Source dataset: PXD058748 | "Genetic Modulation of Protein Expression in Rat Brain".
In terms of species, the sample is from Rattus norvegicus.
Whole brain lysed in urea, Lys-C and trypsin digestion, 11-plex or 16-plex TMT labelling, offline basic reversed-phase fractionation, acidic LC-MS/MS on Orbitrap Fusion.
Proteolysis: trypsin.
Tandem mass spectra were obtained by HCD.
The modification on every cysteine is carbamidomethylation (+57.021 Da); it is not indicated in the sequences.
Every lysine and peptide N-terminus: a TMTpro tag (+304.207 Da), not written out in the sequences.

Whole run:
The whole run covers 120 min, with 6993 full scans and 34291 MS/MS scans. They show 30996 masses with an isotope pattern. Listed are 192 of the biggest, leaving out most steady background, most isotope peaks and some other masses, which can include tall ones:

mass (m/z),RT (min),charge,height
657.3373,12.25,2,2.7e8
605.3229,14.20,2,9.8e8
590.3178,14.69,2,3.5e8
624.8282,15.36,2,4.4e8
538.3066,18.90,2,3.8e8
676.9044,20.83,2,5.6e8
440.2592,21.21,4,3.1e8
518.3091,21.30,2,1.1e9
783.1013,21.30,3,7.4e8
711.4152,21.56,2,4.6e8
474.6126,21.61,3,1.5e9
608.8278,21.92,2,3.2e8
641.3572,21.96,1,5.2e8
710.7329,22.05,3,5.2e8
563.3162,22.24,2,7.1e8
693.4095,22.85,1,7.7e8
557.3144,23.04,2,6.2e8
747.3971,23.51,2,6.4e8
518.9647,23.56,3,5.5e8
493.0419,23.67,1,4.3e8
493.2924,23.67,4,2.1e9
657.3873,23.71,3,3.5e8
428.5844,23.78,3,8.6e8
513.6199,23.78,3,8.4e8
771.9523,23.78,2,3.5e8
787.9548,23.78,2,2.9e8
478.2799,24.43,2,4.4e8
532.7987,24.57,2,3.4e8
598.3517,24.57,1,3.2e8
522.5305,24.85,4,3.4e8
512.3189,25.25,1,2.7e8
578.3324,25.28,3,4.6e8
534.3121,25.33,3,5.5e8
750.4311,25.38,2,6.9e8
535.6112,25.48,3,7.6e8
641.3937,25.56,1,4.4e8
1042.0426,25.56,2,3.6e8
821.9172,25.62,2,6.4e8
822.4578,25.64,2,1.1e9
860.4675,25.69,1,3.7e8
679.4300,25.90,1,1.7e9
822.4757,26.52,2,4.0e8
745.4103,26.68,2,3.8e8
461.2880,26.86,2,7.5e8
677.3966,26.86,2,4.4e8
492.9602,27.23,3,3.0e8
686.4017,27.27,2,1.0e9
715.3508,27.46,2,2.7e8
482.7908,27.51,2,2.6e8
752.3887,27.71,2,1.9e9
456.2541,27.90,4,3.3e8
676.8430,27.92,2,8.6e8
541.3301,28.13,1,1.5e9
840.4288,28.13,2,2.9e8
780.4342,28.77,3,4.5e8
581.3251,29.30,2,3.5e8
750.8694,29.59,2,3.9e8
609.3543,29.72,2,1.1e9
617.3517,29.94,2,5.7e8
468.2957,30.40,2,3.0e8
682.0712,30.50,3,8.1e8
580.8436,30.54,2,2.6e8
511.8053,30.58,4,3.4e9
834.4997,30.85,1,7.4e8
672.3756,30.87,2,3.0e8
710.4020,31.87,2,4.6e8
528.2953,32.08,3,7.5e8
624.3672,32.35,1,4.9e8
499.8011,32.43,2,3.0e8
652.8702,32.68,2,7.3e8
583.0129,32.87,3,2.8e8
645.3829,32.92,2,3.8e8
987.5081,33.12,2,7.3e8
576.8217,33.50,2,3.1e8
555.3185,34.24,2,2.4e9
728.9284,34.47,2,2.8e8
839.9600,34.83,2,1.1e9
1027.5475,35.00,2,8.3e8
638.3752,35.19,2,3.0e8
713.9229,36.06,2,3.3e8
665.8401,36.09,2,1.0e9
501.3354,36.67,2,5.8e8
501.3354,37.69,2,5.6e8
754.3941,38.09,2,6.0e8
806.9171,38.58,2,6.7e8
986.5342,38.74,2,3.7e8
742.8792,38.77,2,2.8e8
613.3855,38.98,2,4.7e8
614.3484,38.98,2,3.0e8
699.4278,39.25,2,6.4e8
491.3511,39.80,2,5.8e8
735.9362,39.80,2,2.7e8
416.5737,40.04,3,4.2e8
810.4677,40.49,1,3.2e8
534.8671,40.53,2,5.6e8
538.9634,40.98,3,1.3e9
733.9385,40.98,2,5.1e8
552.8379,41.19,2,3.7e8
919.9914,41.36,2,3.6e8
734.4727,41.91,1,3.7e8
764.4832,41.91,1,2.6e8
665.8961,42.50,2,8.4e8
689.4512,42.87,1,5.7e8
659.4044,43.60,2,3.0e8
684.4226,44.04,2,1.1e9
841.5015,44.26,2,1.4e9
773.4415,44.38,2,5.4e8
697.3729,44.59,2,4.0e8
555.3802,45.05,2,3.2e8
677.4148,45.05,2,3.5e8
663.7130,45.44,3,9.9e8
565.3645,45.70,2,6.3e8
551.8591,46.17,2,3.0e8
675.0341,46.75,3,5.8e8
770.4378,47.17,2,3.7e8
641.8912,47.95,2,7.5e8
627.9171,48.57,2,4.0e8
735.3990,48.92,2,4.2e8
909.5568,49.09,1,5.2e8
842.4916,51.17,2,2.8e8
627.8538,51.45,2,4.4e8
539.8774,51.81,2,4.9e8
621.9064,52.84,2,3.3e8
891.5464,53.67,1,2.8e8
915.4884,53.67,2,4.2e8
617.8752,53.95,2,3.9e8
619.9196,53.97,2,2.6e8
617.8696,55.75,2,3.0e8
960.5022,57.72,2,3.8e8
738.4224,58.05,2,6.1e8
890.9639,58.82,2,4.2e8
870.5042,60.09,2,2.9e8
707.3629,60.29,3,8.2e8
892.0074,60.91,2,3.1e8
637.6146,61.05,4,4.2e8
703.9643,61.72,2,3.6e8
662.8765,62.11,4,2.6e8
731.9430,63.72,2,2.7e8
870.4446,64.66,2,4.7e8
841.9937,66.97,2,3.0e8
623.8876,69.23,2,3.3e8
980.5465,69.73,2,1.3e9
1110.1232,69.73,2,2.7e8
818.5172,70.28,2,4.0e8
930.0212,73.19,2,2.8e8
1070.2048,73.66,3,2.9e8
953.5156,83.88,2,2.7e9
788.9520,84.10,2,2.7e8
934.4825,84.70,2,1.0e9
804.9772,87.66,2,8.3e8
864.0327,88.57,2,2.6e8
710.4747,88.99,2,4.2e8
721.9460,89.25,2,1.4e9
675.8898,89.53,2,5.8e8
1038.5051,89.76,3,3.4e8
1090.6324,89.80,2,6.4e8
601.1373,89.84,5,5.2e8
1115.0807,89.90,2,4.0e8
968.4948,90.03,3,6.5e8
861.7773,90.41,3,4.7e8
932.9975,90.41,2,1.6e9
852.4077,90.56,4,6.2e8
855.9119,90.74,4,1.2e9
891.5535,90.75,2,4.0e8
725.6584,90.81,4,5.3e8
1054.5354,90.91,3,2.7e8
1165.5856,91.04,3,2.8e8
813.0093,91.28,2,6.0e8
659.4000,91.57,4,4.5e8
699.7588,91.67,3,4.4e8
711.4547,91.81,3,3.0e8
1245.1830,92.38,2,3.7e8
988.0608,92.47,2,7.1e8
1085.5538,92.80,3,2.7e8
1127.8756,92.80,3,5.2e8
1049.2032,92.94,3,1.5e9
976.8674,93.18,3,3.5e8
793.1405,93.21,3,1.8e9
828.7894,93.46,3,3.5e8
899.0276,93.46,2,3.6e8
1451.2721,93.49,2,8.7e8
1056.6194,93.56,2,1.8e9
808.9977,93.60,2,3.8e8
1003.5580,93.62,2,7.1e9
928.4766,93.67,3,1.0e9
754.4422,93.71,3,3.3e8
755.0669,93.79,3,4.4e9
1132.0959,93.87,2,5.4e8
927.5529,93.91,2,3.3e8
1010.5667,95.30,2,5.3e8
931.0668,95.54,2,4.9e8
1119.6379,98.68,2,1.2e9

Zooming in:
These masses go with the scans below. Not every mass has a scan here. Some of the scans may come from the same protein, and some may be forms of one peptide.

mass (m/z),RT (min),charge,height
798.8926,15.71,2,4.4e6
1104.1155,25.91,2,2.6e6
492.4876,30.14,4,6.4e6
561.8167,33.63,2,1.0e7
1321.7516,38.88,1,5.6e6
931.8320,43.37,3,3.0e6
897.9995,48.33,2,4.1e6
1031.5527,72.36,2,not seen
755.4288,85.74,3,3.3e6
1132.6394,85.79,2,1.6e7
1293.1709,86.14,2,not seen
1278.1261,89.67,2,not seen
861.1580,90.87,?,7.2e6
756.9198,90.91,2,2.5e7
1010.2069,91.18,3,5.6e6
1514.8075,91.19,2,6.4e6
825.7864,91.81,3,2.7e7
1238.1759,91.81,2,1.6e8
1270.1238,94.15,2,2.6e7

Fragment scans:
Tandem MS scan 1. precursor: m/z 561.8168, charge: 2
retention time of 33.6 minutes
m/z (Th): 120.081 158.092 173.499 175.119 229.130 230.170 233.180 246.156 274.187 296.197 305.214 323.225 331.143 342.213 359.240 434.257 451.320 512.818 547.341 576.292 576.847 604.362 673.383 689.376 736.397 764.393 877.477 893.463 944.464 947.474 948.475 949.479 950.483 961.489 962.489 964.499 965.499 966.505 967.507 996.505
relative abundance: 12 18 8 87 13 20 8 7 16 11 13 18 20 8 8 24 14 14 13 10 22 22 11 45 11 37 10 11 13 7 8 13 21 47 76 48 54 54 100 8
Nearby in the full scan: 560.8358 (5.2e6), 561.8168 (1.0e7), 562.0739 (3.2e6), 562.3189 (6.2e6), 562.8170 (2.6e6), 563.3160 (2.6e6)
Interpreted peaks: 175.12 y(1) +R, 246.16 y(2) +A, 359.24 y(3) +L, 576.29 y(5) +GC, 689.38 y(6) +L, 434.26 b(1) +E, 547.34 b(2) +L, 604.36 b(3) +G, 764.39 b(4) +C, 877.48 b(5) +L, 158.09 y(1)-NH3, 229.13 y(2)-NH3, 342.21 y(3)-NH3, 736.40 a(4), 331.14 internal LGC, 305.21 tag ion
Suggested sequence: ELGCLAR
Confidence: 0.99
Runners-up: nothing close
Source protein: Sorting and assembly machinery component 50 homolog (Samm50, Q6AXV4)

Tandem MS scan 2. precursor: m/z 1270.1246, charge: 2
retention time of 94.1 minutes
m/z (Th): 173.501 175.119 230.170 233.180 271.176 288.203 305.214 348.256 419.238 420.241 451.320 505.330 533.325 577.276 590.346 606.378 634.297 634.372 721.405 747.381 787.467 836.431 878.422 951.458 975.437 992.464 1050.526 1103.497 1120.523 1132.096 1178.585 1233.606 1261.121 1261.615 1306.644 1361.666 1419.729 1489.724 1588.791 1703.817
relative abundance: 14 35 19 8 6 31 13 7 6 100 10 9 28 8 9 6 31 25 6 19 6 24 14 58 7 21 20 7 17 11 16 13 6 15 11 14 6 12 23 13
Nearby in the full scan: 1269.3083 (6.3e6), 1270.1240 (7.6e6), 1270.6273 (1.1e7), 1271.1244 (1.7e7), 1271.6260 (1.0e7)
Interpreted peaks: 175.12 y(1) +R, 288.20 y(2) +L, 577.28 y(4) +CE, 634.30 y(5) +G, 747.38 y(6) +L, 878.42 y(7) +M, 992.46 y(8) +N, 1120.52 y(9) +Q, 1233.61 y(10) +L, 1361.67 y(11) +Q, 1489.72 y(12) +Q, 1588.79 y(13) +V, 1703.82 y(14) +D, 420.24 b(1) +D, 533.33 b(2) +L, 634.37 b(3) +T, 721.41 b(4) +S, 836.43 b(5) +D, 951.46 b(6) +D, 1050.53 b(7) +V, 1178.59 b(8) +Q, 1306.64 b(9) +Q, 1419.73 b(10) +L, 271.18 y(2)-NH3, 975.44 y(8)-NH3, 1103.50 y(9)-NH3, 505.33 a(2), 606.38 a(3), 1261.12 precursor-H2O^2+, 1261.62 precursor-NH3^2+, 305.21 tag ion
Suggested sequence: DLTSDDVQQLQNMLGCELR
Confidence: 0.99
Runners-up: nothing close
Source protein: cGMP-dependent 3',5'-cyclic phosphodiesterase (Pde2a, Q01062)

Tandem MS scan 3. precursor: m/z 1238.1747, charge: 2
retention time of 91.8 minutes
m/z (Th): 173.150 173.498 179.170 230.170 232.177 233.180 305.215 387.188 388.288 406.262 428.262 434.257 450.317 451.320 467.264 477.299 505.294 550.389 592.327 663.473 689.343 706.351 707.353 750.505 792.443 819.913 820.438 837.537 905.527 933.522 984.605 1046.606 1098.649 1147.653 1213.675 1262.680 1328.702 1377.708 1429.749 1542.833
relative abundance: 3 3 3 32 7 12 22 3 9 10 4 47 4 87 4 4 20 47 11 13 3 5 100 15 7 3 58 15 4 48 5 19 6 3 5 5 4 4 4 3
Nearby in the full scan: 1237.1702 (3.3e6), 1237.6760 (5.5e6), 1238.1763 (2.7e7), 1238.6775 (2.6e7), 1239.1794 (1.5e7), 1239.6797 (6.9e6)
Interpreted peaks: 451.32 y(1) +K, 550.39 y(2) +V, 663.47 y(3) +I, 750.51 y(4) +S, 837.54 y(5) +S, 984.61 y(6) +F, 1098.65 y(7) +N, 1213.68 y(8) +D, 1328.70 y(9) +D, 1429.75 y(10) +T, 1542.83 y(11) +L, 434.26 b(1) +E, 505.29 b(2) +A, 592.33 b(3) +S, 707.35 b(4) +D, 820.44 b(5) +I, 933.52 b(6) +I, 1046.61 b(7) +L, 1147.65 b(8) +T, 1262.68 b(9) +D, 1377.71 b(10) +D, 689.34 b(4)-H2O, 406.26 a(1), 477.30 a(2), 792.44 a(5), 905.53 a(6), 387.19 internal ASDI, 305.22 tag ion
Suggested sequence: EASDIILTDDNFSSIVK
Confidence: 0.99
Runners-up: nothing close
Source protein: Plasma membrane calcium-transporting ATPase 2 (Atp2b2, P11506)

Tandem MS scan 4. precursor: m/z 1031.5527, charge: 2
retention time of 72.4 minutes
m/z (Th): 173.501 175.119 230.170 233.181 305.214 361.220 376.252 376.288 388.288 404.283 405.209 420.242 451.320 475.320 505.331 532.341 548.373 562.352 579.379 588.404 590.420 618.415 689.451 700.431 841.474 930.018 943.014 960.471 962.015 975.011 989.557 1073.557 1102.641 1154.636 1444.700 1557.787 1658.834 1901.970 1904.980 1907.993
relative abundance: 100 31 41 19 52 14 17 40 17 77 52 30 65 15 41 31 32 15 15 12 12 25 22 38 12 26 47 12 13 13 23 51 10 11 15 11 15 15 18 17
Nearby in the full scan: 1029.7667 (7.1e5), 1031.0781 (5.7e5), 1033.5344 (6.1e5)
Interpreted peaks: 175.12 y(1) +R, 405.21 y(3) +TE, 960.47 y(9), 1073.56 y(10) +L, 1444.70 y(14), 1557.79 y(15) +I, 1658.83 y(16) +T, 404.28 b(1) +V, 505.33 b(2) +T, 618.42 b(3) +I, 689.45 b(4) +A, 989.56 b(7) +NAD, 1102.64 b(8) +L, 376.29 a(1), 590.42 a(3), 305.21 tag ion
Suggested sequence: VTIANADLALAQGDTER
Confidence: 0.99
Runners-up: nothing close
Source protein: Tetratricopeptide repeat domain 21B (Ttc21b, A0A8I6GBB8)

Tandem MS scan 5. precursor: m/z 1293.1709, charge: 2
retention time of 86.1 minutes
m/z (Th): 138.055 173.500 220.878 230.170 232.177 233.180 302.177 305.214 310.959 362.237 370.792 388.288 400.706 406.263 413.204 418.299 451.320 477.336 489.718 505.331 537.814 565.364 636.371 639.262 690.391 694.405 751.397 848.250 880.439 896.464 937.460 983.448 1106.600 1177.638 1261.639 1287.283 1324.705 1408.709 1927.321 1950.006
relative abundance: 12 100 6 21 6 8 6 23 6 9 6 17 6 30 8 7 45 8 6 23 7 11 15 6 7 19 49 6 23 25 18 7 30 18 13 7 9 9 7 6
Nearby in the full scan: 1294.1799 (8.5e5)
Interpreted peaks: 451.32 y(1) +K, 565.36 y(2) +N, 694.41 y(3) +E, 896.46 y(5) +SD, 1106.60 y(7) +PL, 1177.64 y(8) +A, 1324.71 y(9) +F, 406.26 b(1) +T, 505.33 b(2) +V, 636.37 b(3) +M, 751.40 b(4) +D, 880.44 b(5) +E, 937.46 b(6) +G, 1261.64 b(9) +PQV, 1408.71 b(10) +F, 477.34 a(2), 413.20 internal PLSD, 305.21 tag ion
Suggested sequence: TVMDEGPQVFAPLSDENK
Confidence: 0.99
Runners-up: nothing close
Source protein: Centromere/kinetochore protein zw10 homolog (Zw10, Q4V8C2)

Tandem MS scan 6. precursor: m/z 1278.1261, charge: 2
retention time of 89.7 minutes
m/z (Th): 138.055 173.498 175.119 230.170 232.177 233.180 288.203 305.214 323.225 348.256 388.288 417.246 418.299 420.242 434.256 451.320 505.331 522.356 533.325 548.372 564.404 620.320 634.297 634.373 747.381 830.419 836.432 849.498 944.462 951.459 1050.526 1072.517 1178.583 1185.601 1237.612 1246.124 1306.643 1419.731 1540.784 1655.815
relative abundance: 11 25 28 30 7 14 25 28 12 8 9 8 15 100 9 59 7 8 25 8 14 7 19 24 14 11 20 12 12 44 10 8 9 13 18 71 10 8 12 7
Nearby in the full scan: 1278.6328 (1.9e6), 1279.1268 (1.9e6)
Relative to scan 2, this peptide measures about 16.00 Da heavier. The peaks in common include that scan's b(7), b(8), b(9), b(10), y(1), y(2), y(5) and y(6).
Interpreted peaks: 175.12 y(1) +R, 288.20 y(2) +L, 417.25 y(3) +E, 634.30 y(5) +GC, 747.38 y(6) +L, 420.24 b(1) +D, 533.33 b(2) +L, 634.37 b(3) +T, 836.43 b(5) +SD, 951.46 b(6) +D, 1050.53 b(7) +V, 1178.58 b(8) +Q, 1306.64 b(9) +Q, 1419.73 b(10) +L, 830.42 y(7)-CH4SO, 944.46 y(8)-CH4SO, 1072.52 y(9)-CH4SO, 1185.60 y(10)-CH4SO, 1540.78 y(13)-CH4SO, 1655.82 y(14)-CH4SO, 505.33 a(2), 1246.12 precursor-CH4SO^2+, 305.21 tag ion
Suggested sequence: DLTSDDVQQLQNM(ox)LGCELR
Confidence: 0.99
Runners-up: nothing close
Source protein: cGMP-dependent 3',5'-cyclic phosphodiesterase (Pde2a, Q01062)

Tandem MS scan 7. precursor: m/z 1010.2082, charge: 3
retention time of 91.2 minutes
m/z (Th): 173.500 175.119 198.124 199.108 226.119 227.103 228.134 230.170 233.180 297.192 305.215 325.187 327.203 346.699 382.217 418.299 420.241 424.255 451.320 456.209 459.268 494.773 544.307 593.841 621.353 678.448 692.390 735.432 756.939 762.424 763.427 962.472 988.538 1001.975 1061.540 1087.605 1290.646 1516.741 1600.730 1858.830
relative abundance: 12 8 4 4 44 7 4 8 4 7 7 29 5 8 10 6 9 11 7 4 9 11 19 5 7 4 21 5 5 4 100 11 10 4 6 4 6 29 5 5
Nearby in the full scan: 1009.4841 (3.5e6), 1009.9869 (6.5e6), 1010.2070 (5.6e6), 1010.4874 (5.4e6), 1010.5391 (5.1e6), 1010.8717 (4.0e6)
Interpreted peaks: 175.12 y(1) +R, 459.27 y(4) +NGL, 962.47 y(8), 1061.54 y(9) +V, 1290.65 y(11) +TQ, 1516.74 y(13) +PE, 621.35 b(3) +STQ, 692.39 b(4) +A, 763.43 b(5) +A, 988.54 b(7) +PQ, 1087.61 b(8) +V, 735.43 a(5), 198.12 internal PQ-CO, 199.11 internal PE-CO, 226.12 internal PQ, 227.10 internal PE, 228.13 internal QV, 325.19 internal PQV, 327.20 internal QVV, 424.26 internal PQVV, 456.21 internal PETQ, 305.22 tag ion
Suggested sequence: STQAAPQVVLNVPETQVTCLENGLR
Confidence: 0.90
Runners-up: nothing close
Source protein: Mitochondrial-processing peptidase subunit beta (Pmpcb, Q03346)

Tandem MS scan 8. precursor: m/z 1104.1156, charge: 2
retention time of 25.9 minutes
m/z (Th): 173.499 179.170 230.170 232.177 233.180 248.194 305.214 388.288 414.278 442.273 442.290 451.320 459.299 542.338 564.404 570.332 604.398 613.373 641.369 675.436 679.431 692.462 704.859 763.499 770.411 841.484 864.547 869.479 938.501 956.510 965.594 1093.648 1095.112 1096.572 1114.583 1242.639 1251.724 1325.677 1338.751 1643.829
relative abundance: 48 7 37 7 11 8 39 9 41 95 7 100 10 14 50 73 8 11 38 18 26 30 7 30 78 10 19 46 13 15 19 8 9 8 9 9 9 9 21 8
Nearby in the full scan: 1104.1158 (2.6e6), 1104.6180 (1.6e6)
Interpreted peaks: 451.32 y(1) +K, 564.40 y(2) +L, 692.46 y(3) +Q, 763.50 y(4) +A, 864.55 y(5) +T, 965.59 y(6) +T, 1093.65 y(7) +Q, 1251.72 y(9) +GT, 1338.75 y(10) +S, 442.27 b(1) +H, 570.33 b(2) +Q, 641.37 b(3) +A, 770.41 b(4) +E, 869.48 b(5) +V, 956.51 b(6) +S, 1114.58 b(8) +GT, 1242.64 b(9) +Q, 1643.83 b(13), 675.44 y(3)-NH3, 938.50 b(6)-H2O, 1096.57 b(8)-H2O, 1325.68 b(10)-H2O, 414.28 a(1), 542.34 a(2), 613.37 a(3), 841.48 a(5), 1095.11 precursor-H2O^2+, 305.21 tag ion
Suggested sequence: HQAEVSGTQTTAQLK
Confidence: 0.99
Runners-up: nothing close
Source protein: Neuronal cell adhesion molecule (Nrcam, P97686)

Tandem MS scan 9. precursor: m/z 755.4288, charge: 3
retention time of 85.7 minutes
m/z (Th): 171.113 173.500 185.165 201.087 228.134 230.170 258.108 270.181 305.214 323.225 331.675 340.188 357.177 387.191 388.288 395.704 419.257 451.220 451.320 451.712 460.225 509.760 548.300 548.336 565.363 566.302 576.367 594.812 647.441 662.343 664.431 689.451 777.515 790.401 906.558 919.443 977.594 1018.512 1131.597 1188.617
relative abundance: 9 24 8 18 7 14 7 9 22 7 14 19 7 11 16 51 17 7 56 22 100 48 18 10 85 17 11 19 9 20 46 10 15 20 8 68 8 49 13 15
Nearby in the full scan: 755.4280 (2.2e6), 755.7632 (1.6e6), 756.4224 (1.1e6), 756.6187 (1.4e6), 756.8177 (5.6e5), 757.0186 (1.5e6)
Interpreted peaks: 451.32 y(1) +K, 565.36 y(2) +N, 664.43 y(3) +V, 777.52 y(4) +L, 906.56 y(5) +E, 977.59 y(6) +A, 419.26 b(1) +N, 548.30 b(2) +E, 662.34 b(3) +N, 790.40 b(4) +Q, 919.44 b(5) +E, 1018.51 b(6) +V, 1131.60 b(7) +I, 1188.62 b(8) +G, 548.34 y(2)-NH3, 171.11 internal IG, 201.09 internal AE, 228.13 internal GVA, 258.11 internal QE, 270.18 internal VIG, 357.18 internal QEV, 305.21 tag ion
Suggested sequence: NENQEVIGVAELVNK
Confidence: 0.99
Runners-up: nothing close
Source protein: cGMP-dependent 3',5'-cyclic phosphodiesterase (Pde2a, Q01062)

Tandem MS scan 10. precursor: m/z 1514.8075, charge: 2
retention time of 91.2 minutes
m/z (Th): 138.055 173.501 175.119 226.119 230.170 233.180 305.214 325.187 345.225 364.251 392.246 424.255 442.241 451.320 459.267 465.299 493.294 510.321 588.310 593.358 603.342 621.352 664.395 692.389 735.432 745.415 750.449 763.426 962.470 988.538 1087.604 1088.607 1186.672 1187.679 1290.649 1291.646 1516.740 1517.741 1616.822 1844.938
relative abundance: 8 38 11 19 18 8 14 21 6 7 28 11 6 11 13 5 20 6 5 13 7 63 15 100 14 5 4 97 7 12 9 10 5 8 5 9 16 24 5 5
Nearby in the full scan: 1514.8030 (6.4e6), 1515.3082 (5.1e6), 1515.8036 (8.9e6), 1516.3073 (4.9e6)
Same neutral mass as scan 7, in a different charge state and at about the same time. The peaks in common include that scan's b(5), b(7), b(8), y(1), y(4), y(8), y(11) and y(13).
Interpreted peaks: 175.12 y(1) +R, 345.23 y(3) +GL, 459.27 y(4) +N, 588.31 y(5) +E, 962.47 y(8) +TCL, 1290.65 y(11) +TQV, 1516.74 y(13) +PE, 392.25 b(1) +S, 493.29 b(2) +T, 621.35 b(3) +Q, 692.39 b(4) +A, 763.43 b(5) +A, 988.54 b(7) +PQ, 1087.60 b(8) +V, 1186.67 b(9) +V, 442.24 y(4)-NH3, 603.34 b(3)-H2O, 745.42 b(5)-H2O, 364.25 a(1), 465.30 a(2), 593.36 a(3), 664.40 a(4), 735.43 a(5), 226.12 internal PQ, 325.19 internal PQV, 424.26 internal PQVV, 305.21 tag ion, 1088.61 b(8) iso1, 1291.65 y(11) iso1, 1517.74 y(13) iso1
Suggested sequence: STQAAPQVVLNVPETQVTCLENGLR
Confidence: 0.99
Runners-up: nothing close
Source protein: Mitochondrial-processing peptidase subunit beta (Pmpcb, Q03346)

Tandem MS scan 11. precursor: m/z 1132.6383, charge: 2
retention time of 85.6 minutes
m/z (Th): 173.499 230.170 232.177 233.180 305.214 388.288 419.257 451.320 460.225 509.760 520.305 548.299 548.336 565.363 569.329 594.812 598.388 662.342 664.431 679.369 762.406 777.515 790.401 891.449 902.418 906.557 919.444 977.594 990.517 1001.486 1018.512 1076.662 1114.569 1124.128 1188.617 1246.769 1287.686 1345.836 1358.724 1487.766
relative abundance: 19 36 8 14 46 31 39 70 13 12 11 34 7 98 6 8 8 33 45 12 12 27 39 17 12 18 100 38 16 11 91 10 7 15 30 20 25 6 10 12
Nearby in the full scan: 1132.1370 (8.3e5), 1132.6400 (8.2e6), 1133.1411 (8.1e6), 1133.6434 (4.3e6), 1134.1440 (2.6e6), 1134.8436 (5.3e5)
The same neutral mass as scan 9, in a different charge state and at about the same time. The peaks in common include scan 9's b(6), b(8), y(1), y(2), y(3), y(4), y(5) and y(6).
Interpreted peaks: 451.32 y(1) +K, 565.36 y(2) +N, 664.43 y(3) +V, 777.52 y(4) +L, 906.56 y(5) +E, 977.59 y(6) +A, 1076.66 y(7) +V, 1246.77 y(9) +IG, 1345.84 y(10) +V, 419.26 b(1) +N, 548.30 b(2) +E, 662.34 b(3) +N, 790.40 b(4) +Q, 919.44 b(5) +E, 1018.51 b(6) +V, 1188.62 b(8) +IG, 1287.69 b(9) +V, 1358.72 b(10) +A, 1487.77 b(11) +E, 548.34 y(2)-NH3, 902.42 b(5)-NH3, 1001.49 b(6)-NH3, 1114.57 b(7)-NH3, 520.31 a(2), 762.41 a(4), 891.45 a(5), 990.52 a(6), 1124.13 precursor-NH3^2+, 305.21 tag ion
Suggested sequence: NENQEVIGVAELVNK
Confidence: 0.99
Runners-up: nothing close
Source protein: cGMP-dependent 3',5'-cyclic phosphodiesterase (Pde2a, Q01062)

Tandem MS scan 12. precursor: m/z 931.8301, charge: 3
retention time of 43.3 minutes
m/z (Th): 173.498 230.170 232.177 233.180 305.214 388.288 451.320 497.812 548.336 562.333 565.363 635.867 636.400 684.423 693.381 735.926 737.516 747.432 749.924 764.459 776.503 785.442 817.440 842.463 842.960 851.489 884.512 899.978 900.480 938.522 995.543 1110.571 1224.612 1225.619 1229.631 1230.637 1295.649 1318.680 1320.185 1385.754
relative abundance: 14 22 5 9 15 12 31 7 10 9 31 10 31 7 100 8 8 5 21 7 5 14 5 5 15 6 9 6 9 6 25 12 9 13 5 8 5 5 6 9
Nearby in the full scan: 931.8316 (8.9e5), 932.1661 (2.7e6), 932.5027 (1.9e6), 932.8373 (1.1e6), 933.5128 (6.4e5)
Interpreted peaks: 451.32 y(1) +K, 565.36 y(2) +N, 636.40 y(3) +A, 764.46 y(4) +Q, 851.49 y(5) +S, 938.52 y(6) +S, 995.54 y(7) +G, 737.52 b(1) +K, 497.81 b(3)^2+ +QE, 562.33 b(4)^2+ +E, 635.87 b(5)^2+ +F, 1385.75 b(6) +D, 693.38 b(6)^2+, 749.92 b(7)^2+ +I, 785.44 b(8)^2+ +A, 842.46 b(9)^2+ +N, 548.34 y(2)-NH3, 747.43 y(4)-NH3, 305.21 tag ion, 842.96 b(9)^2+ iso1
Suggested sequence: KQEEFDIANNGSSQANK via the M+1 peak
Confidence: 0.90
Runners-up: nothing close

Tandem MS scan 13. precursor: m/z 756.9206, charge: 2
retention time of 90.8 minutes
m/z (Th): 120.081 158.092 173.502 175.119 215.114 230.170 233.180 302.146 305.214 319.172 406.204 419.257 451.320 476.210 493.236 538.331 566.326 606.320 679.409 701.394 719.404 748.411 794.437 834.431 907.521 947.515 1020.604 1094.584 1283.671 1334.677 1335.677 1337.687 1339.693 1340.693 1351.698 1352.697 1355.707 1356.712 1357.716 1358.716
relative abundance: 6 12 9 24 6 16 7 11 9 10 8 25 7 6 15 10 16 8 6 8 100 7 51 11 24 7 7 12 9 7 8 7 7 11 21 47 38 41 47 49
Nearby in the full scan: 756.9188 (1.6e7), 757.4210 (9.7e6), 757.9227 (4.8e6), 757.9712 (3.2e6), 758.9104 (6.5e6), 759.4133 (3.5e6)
Interpreted peaks: 175.12 y(1) +R, 319.17 y(3) +SG, 406.20 y(4) +S, 493.24 y(5) +S, 606.32 y(6) +I, 719.40 y(7) +L, 834.43 y(8) +D, 947.52 y(9) +L, 1094.58 y(10) +F, 419.26 b(1) +N, 566.33 b(2) +F, 679.41 b(3) +L, 794.44 b(4) +D, 907.52 b(5) +L, 1020.60 b(6) +I, 158.09 y(1)-NH3, 215.11 y(2)-NH3, 302.15 y(3)-NH3, 476.21 y(5)-NH3, 701.39 y(7)-H2O, 538.33 a(2), 748.41 precursor-NH3^2+, 120.08 imm(F), 305.21 tag ion
Suggested sequence: NFLDLISSSGR
Confidence: 0.99
Runners-up: nothing close
Source protein: Ras GTPase-activating protein 3 (Rasa3, Q9QYJ2)

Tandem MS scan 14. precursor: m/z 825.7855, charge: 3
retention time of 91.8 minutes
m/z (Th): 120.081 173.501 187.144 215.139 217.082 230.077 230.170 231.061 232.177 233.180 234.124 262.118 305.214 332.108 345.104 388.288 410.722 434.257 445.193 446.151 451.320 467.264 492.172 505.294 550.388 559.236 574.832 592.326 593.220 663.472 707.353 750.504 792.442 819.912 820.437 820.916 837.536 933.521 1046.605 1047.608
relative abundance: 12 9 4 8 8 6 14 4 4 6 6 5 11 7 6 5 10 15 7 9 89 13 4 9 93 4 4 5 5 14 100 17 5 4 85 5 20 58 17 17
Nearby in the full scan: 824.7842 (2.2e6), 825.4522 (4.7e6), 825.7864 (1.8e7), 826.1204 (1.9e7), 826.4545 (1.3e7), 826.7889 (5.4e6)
The same neutral mass as scan 3, in a different charge state and at about the same time. The peaks in common include that scan's b(5), b(6), b(7), y(1), y(2), y(3), y(4) and y(5).
Interpreted peaks: 451.32 y(1) +K, 550.39 y(2) +V, 663.47 y(3) +I, 750.50 y(4) +S, 837.54 y(5) +S, 434.26 b(1) +E, 505.29 b(2) +A, 592.33 b(3) +S, 707.35 b(4) +D, 820.44 b(5) +I, 933.52 b(6) +I, 1046.61 b(7) +L, 792.44 a(5), 187.14 internal LT-CO, 215.14 internal LT, 217.08 internal TD, 230.08 internal DN, 231.06 internal DD, 234.12 internal NF-CO, 262.12 internal NF, 332.11 internal TDD, 345.10 internal DDN, 445.19 internal LTDD, 446.15 internal TDDN, 492.17 internal DDNF, 120.08 imm(F), 305.21 tag ion, 1047.61 b(7) iso1
Suggested sequence: EASDIILTDDNFSSIVK
Confidence: 0.99
Runners-up: nothing close
Source protein: Plasma membrane calcium-transporting ATPase 2 (Atp2b2, P11506)

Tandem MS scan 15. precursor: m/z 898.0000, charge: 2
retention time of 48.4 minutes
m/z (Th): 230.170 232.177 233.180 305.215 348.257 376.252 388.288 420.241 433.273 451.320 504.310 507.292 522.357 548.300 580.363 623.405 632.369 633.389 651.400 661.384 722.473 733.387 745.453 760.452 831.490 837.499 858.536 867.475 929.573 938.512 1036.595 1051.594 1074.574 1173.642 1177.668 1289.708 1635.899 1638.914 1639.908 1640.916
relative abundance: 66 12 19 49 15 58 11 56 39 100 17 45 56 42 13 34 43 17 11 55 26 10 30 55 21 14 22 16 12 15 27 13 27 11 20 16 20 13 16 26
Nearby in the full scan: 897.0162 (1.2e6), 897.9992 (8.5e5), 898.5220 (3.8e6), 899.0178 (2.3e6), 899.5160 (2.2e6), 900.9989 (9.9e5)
Interpreted peaks: 451.32 y(1) +K, 522.36 y(2) +A, 376.25 b(1) +A, 507.29 b(2) +M, 733.39 b(4) +PE, 1173.64 y(8)-H2O, 348.26 a(1), 305.22 tag ion
Suggested sequence: AMPESPENIAK
Confidence: 0.99
Runners-up: nothing close
Source protein: Vacuolar protein sorting 13 homolog C (Vps13c, A0A8I5ZMR7)

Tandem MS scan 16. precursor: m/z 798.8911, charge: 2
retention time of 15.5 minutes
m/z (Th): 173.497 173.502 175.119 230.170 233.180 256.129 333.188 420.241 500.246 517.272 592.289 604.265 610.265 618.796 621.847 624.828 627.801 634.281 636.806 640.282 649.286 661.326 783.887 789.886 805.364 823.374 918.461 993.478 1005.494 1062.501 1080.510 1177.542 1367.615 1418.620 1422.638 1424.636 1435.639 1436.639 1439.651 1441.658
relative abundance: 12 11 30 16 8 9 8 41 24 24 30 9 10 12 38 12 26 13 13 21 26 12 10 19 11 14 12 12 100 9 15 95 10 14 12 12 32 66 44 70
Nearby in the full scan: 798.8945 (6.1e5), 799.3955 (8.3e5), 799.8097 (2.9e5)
Interpreted peaks: 175.12 y(1) +R, 333.19 y(3) +AS, 517.27 y(5) +PS, 661.33 y(7) +GS, 918.46 y(10) +GSL, 1005.49 y(11) +S, 420.24 b(1) +D, 592.29 b(3) +GD, 823.37 b(6) +SGS, 993.48 b(8) +LG, 1080.51 b(9) +S, 500.25 y(5)-NH3, 805.36 b(6)-H2O, 1062.50 b(9)-H2O, 789.89 precursor-H2O^2+, 256.13 internal PSA
Suggested sequence: DGDSGSLGSPSASR
Confidence: 0.99
Runners-up: nothing close
Source protein: Sphingomyelin phosphodiesterase 3 (Smpd3, O35049)

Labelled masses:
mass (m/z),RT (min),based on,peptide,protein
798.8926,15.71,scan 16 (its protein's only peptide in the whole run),DGDSGSLGSPSASR,Smpd3 (rests on one peptide)
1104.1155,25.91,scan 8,HQAEVSGTQTTAQLK,Nrcam
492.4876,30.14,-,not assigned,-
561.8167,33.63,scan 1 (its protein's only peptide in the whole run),ELGCLAR,Samm50 (rests on one peptide)
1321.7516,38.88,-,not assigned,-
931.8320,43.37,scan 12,KQEEFDIANNGSSQANK via the M+1 peak,-
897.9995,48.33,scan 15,AMPESPENIAK,Vps13c
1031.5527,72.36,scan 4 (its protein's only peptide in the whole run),VTIANADLALAQGDTER,Ttc21b (rests on one peptide)
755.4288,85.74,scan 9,NENQEVIGVAELVNK,Pde2a
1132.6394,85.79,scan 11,NENQEVIGVAELVNK,Pde2a
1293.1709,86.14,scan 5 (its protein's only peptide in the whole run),TVMDEGPQVFAPLSDENK,Zw10 (rests on one peptide)
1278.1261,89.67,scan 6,DLTSDDVQQLQNM(ox)LGCELR,Pde2a
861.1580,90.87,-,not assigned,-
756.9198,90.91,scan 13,NFLDLISSSGR,Rasa3
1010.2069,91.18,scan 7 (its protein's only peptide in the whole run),STQAAPQVVLNVPETQVTCLENGLR,Pmpcb (rests on one peptide)
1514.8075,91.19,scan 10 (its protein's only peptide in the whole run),STQAAPQVVLNVPETQVTCLENGLR,Pmpcb (rests on one peptide)
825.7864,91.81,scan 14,EASDIILTDDNFSSIVK,Atp2b2
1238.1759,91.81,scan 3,EASDIILTDDNFSSIVK,Atp2b2
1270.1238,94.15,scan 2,DLTSDDVQQLQNMLGCELR,Pde2a

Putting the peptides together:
- Scans 2, 6, 9 and 11: 2 peptides of cGMP-dependent 3',5'-cyclic phosphodiesterase (Pde2a, Q01062). These scans cover residues 298-316 and 497-511 of its 928 residues.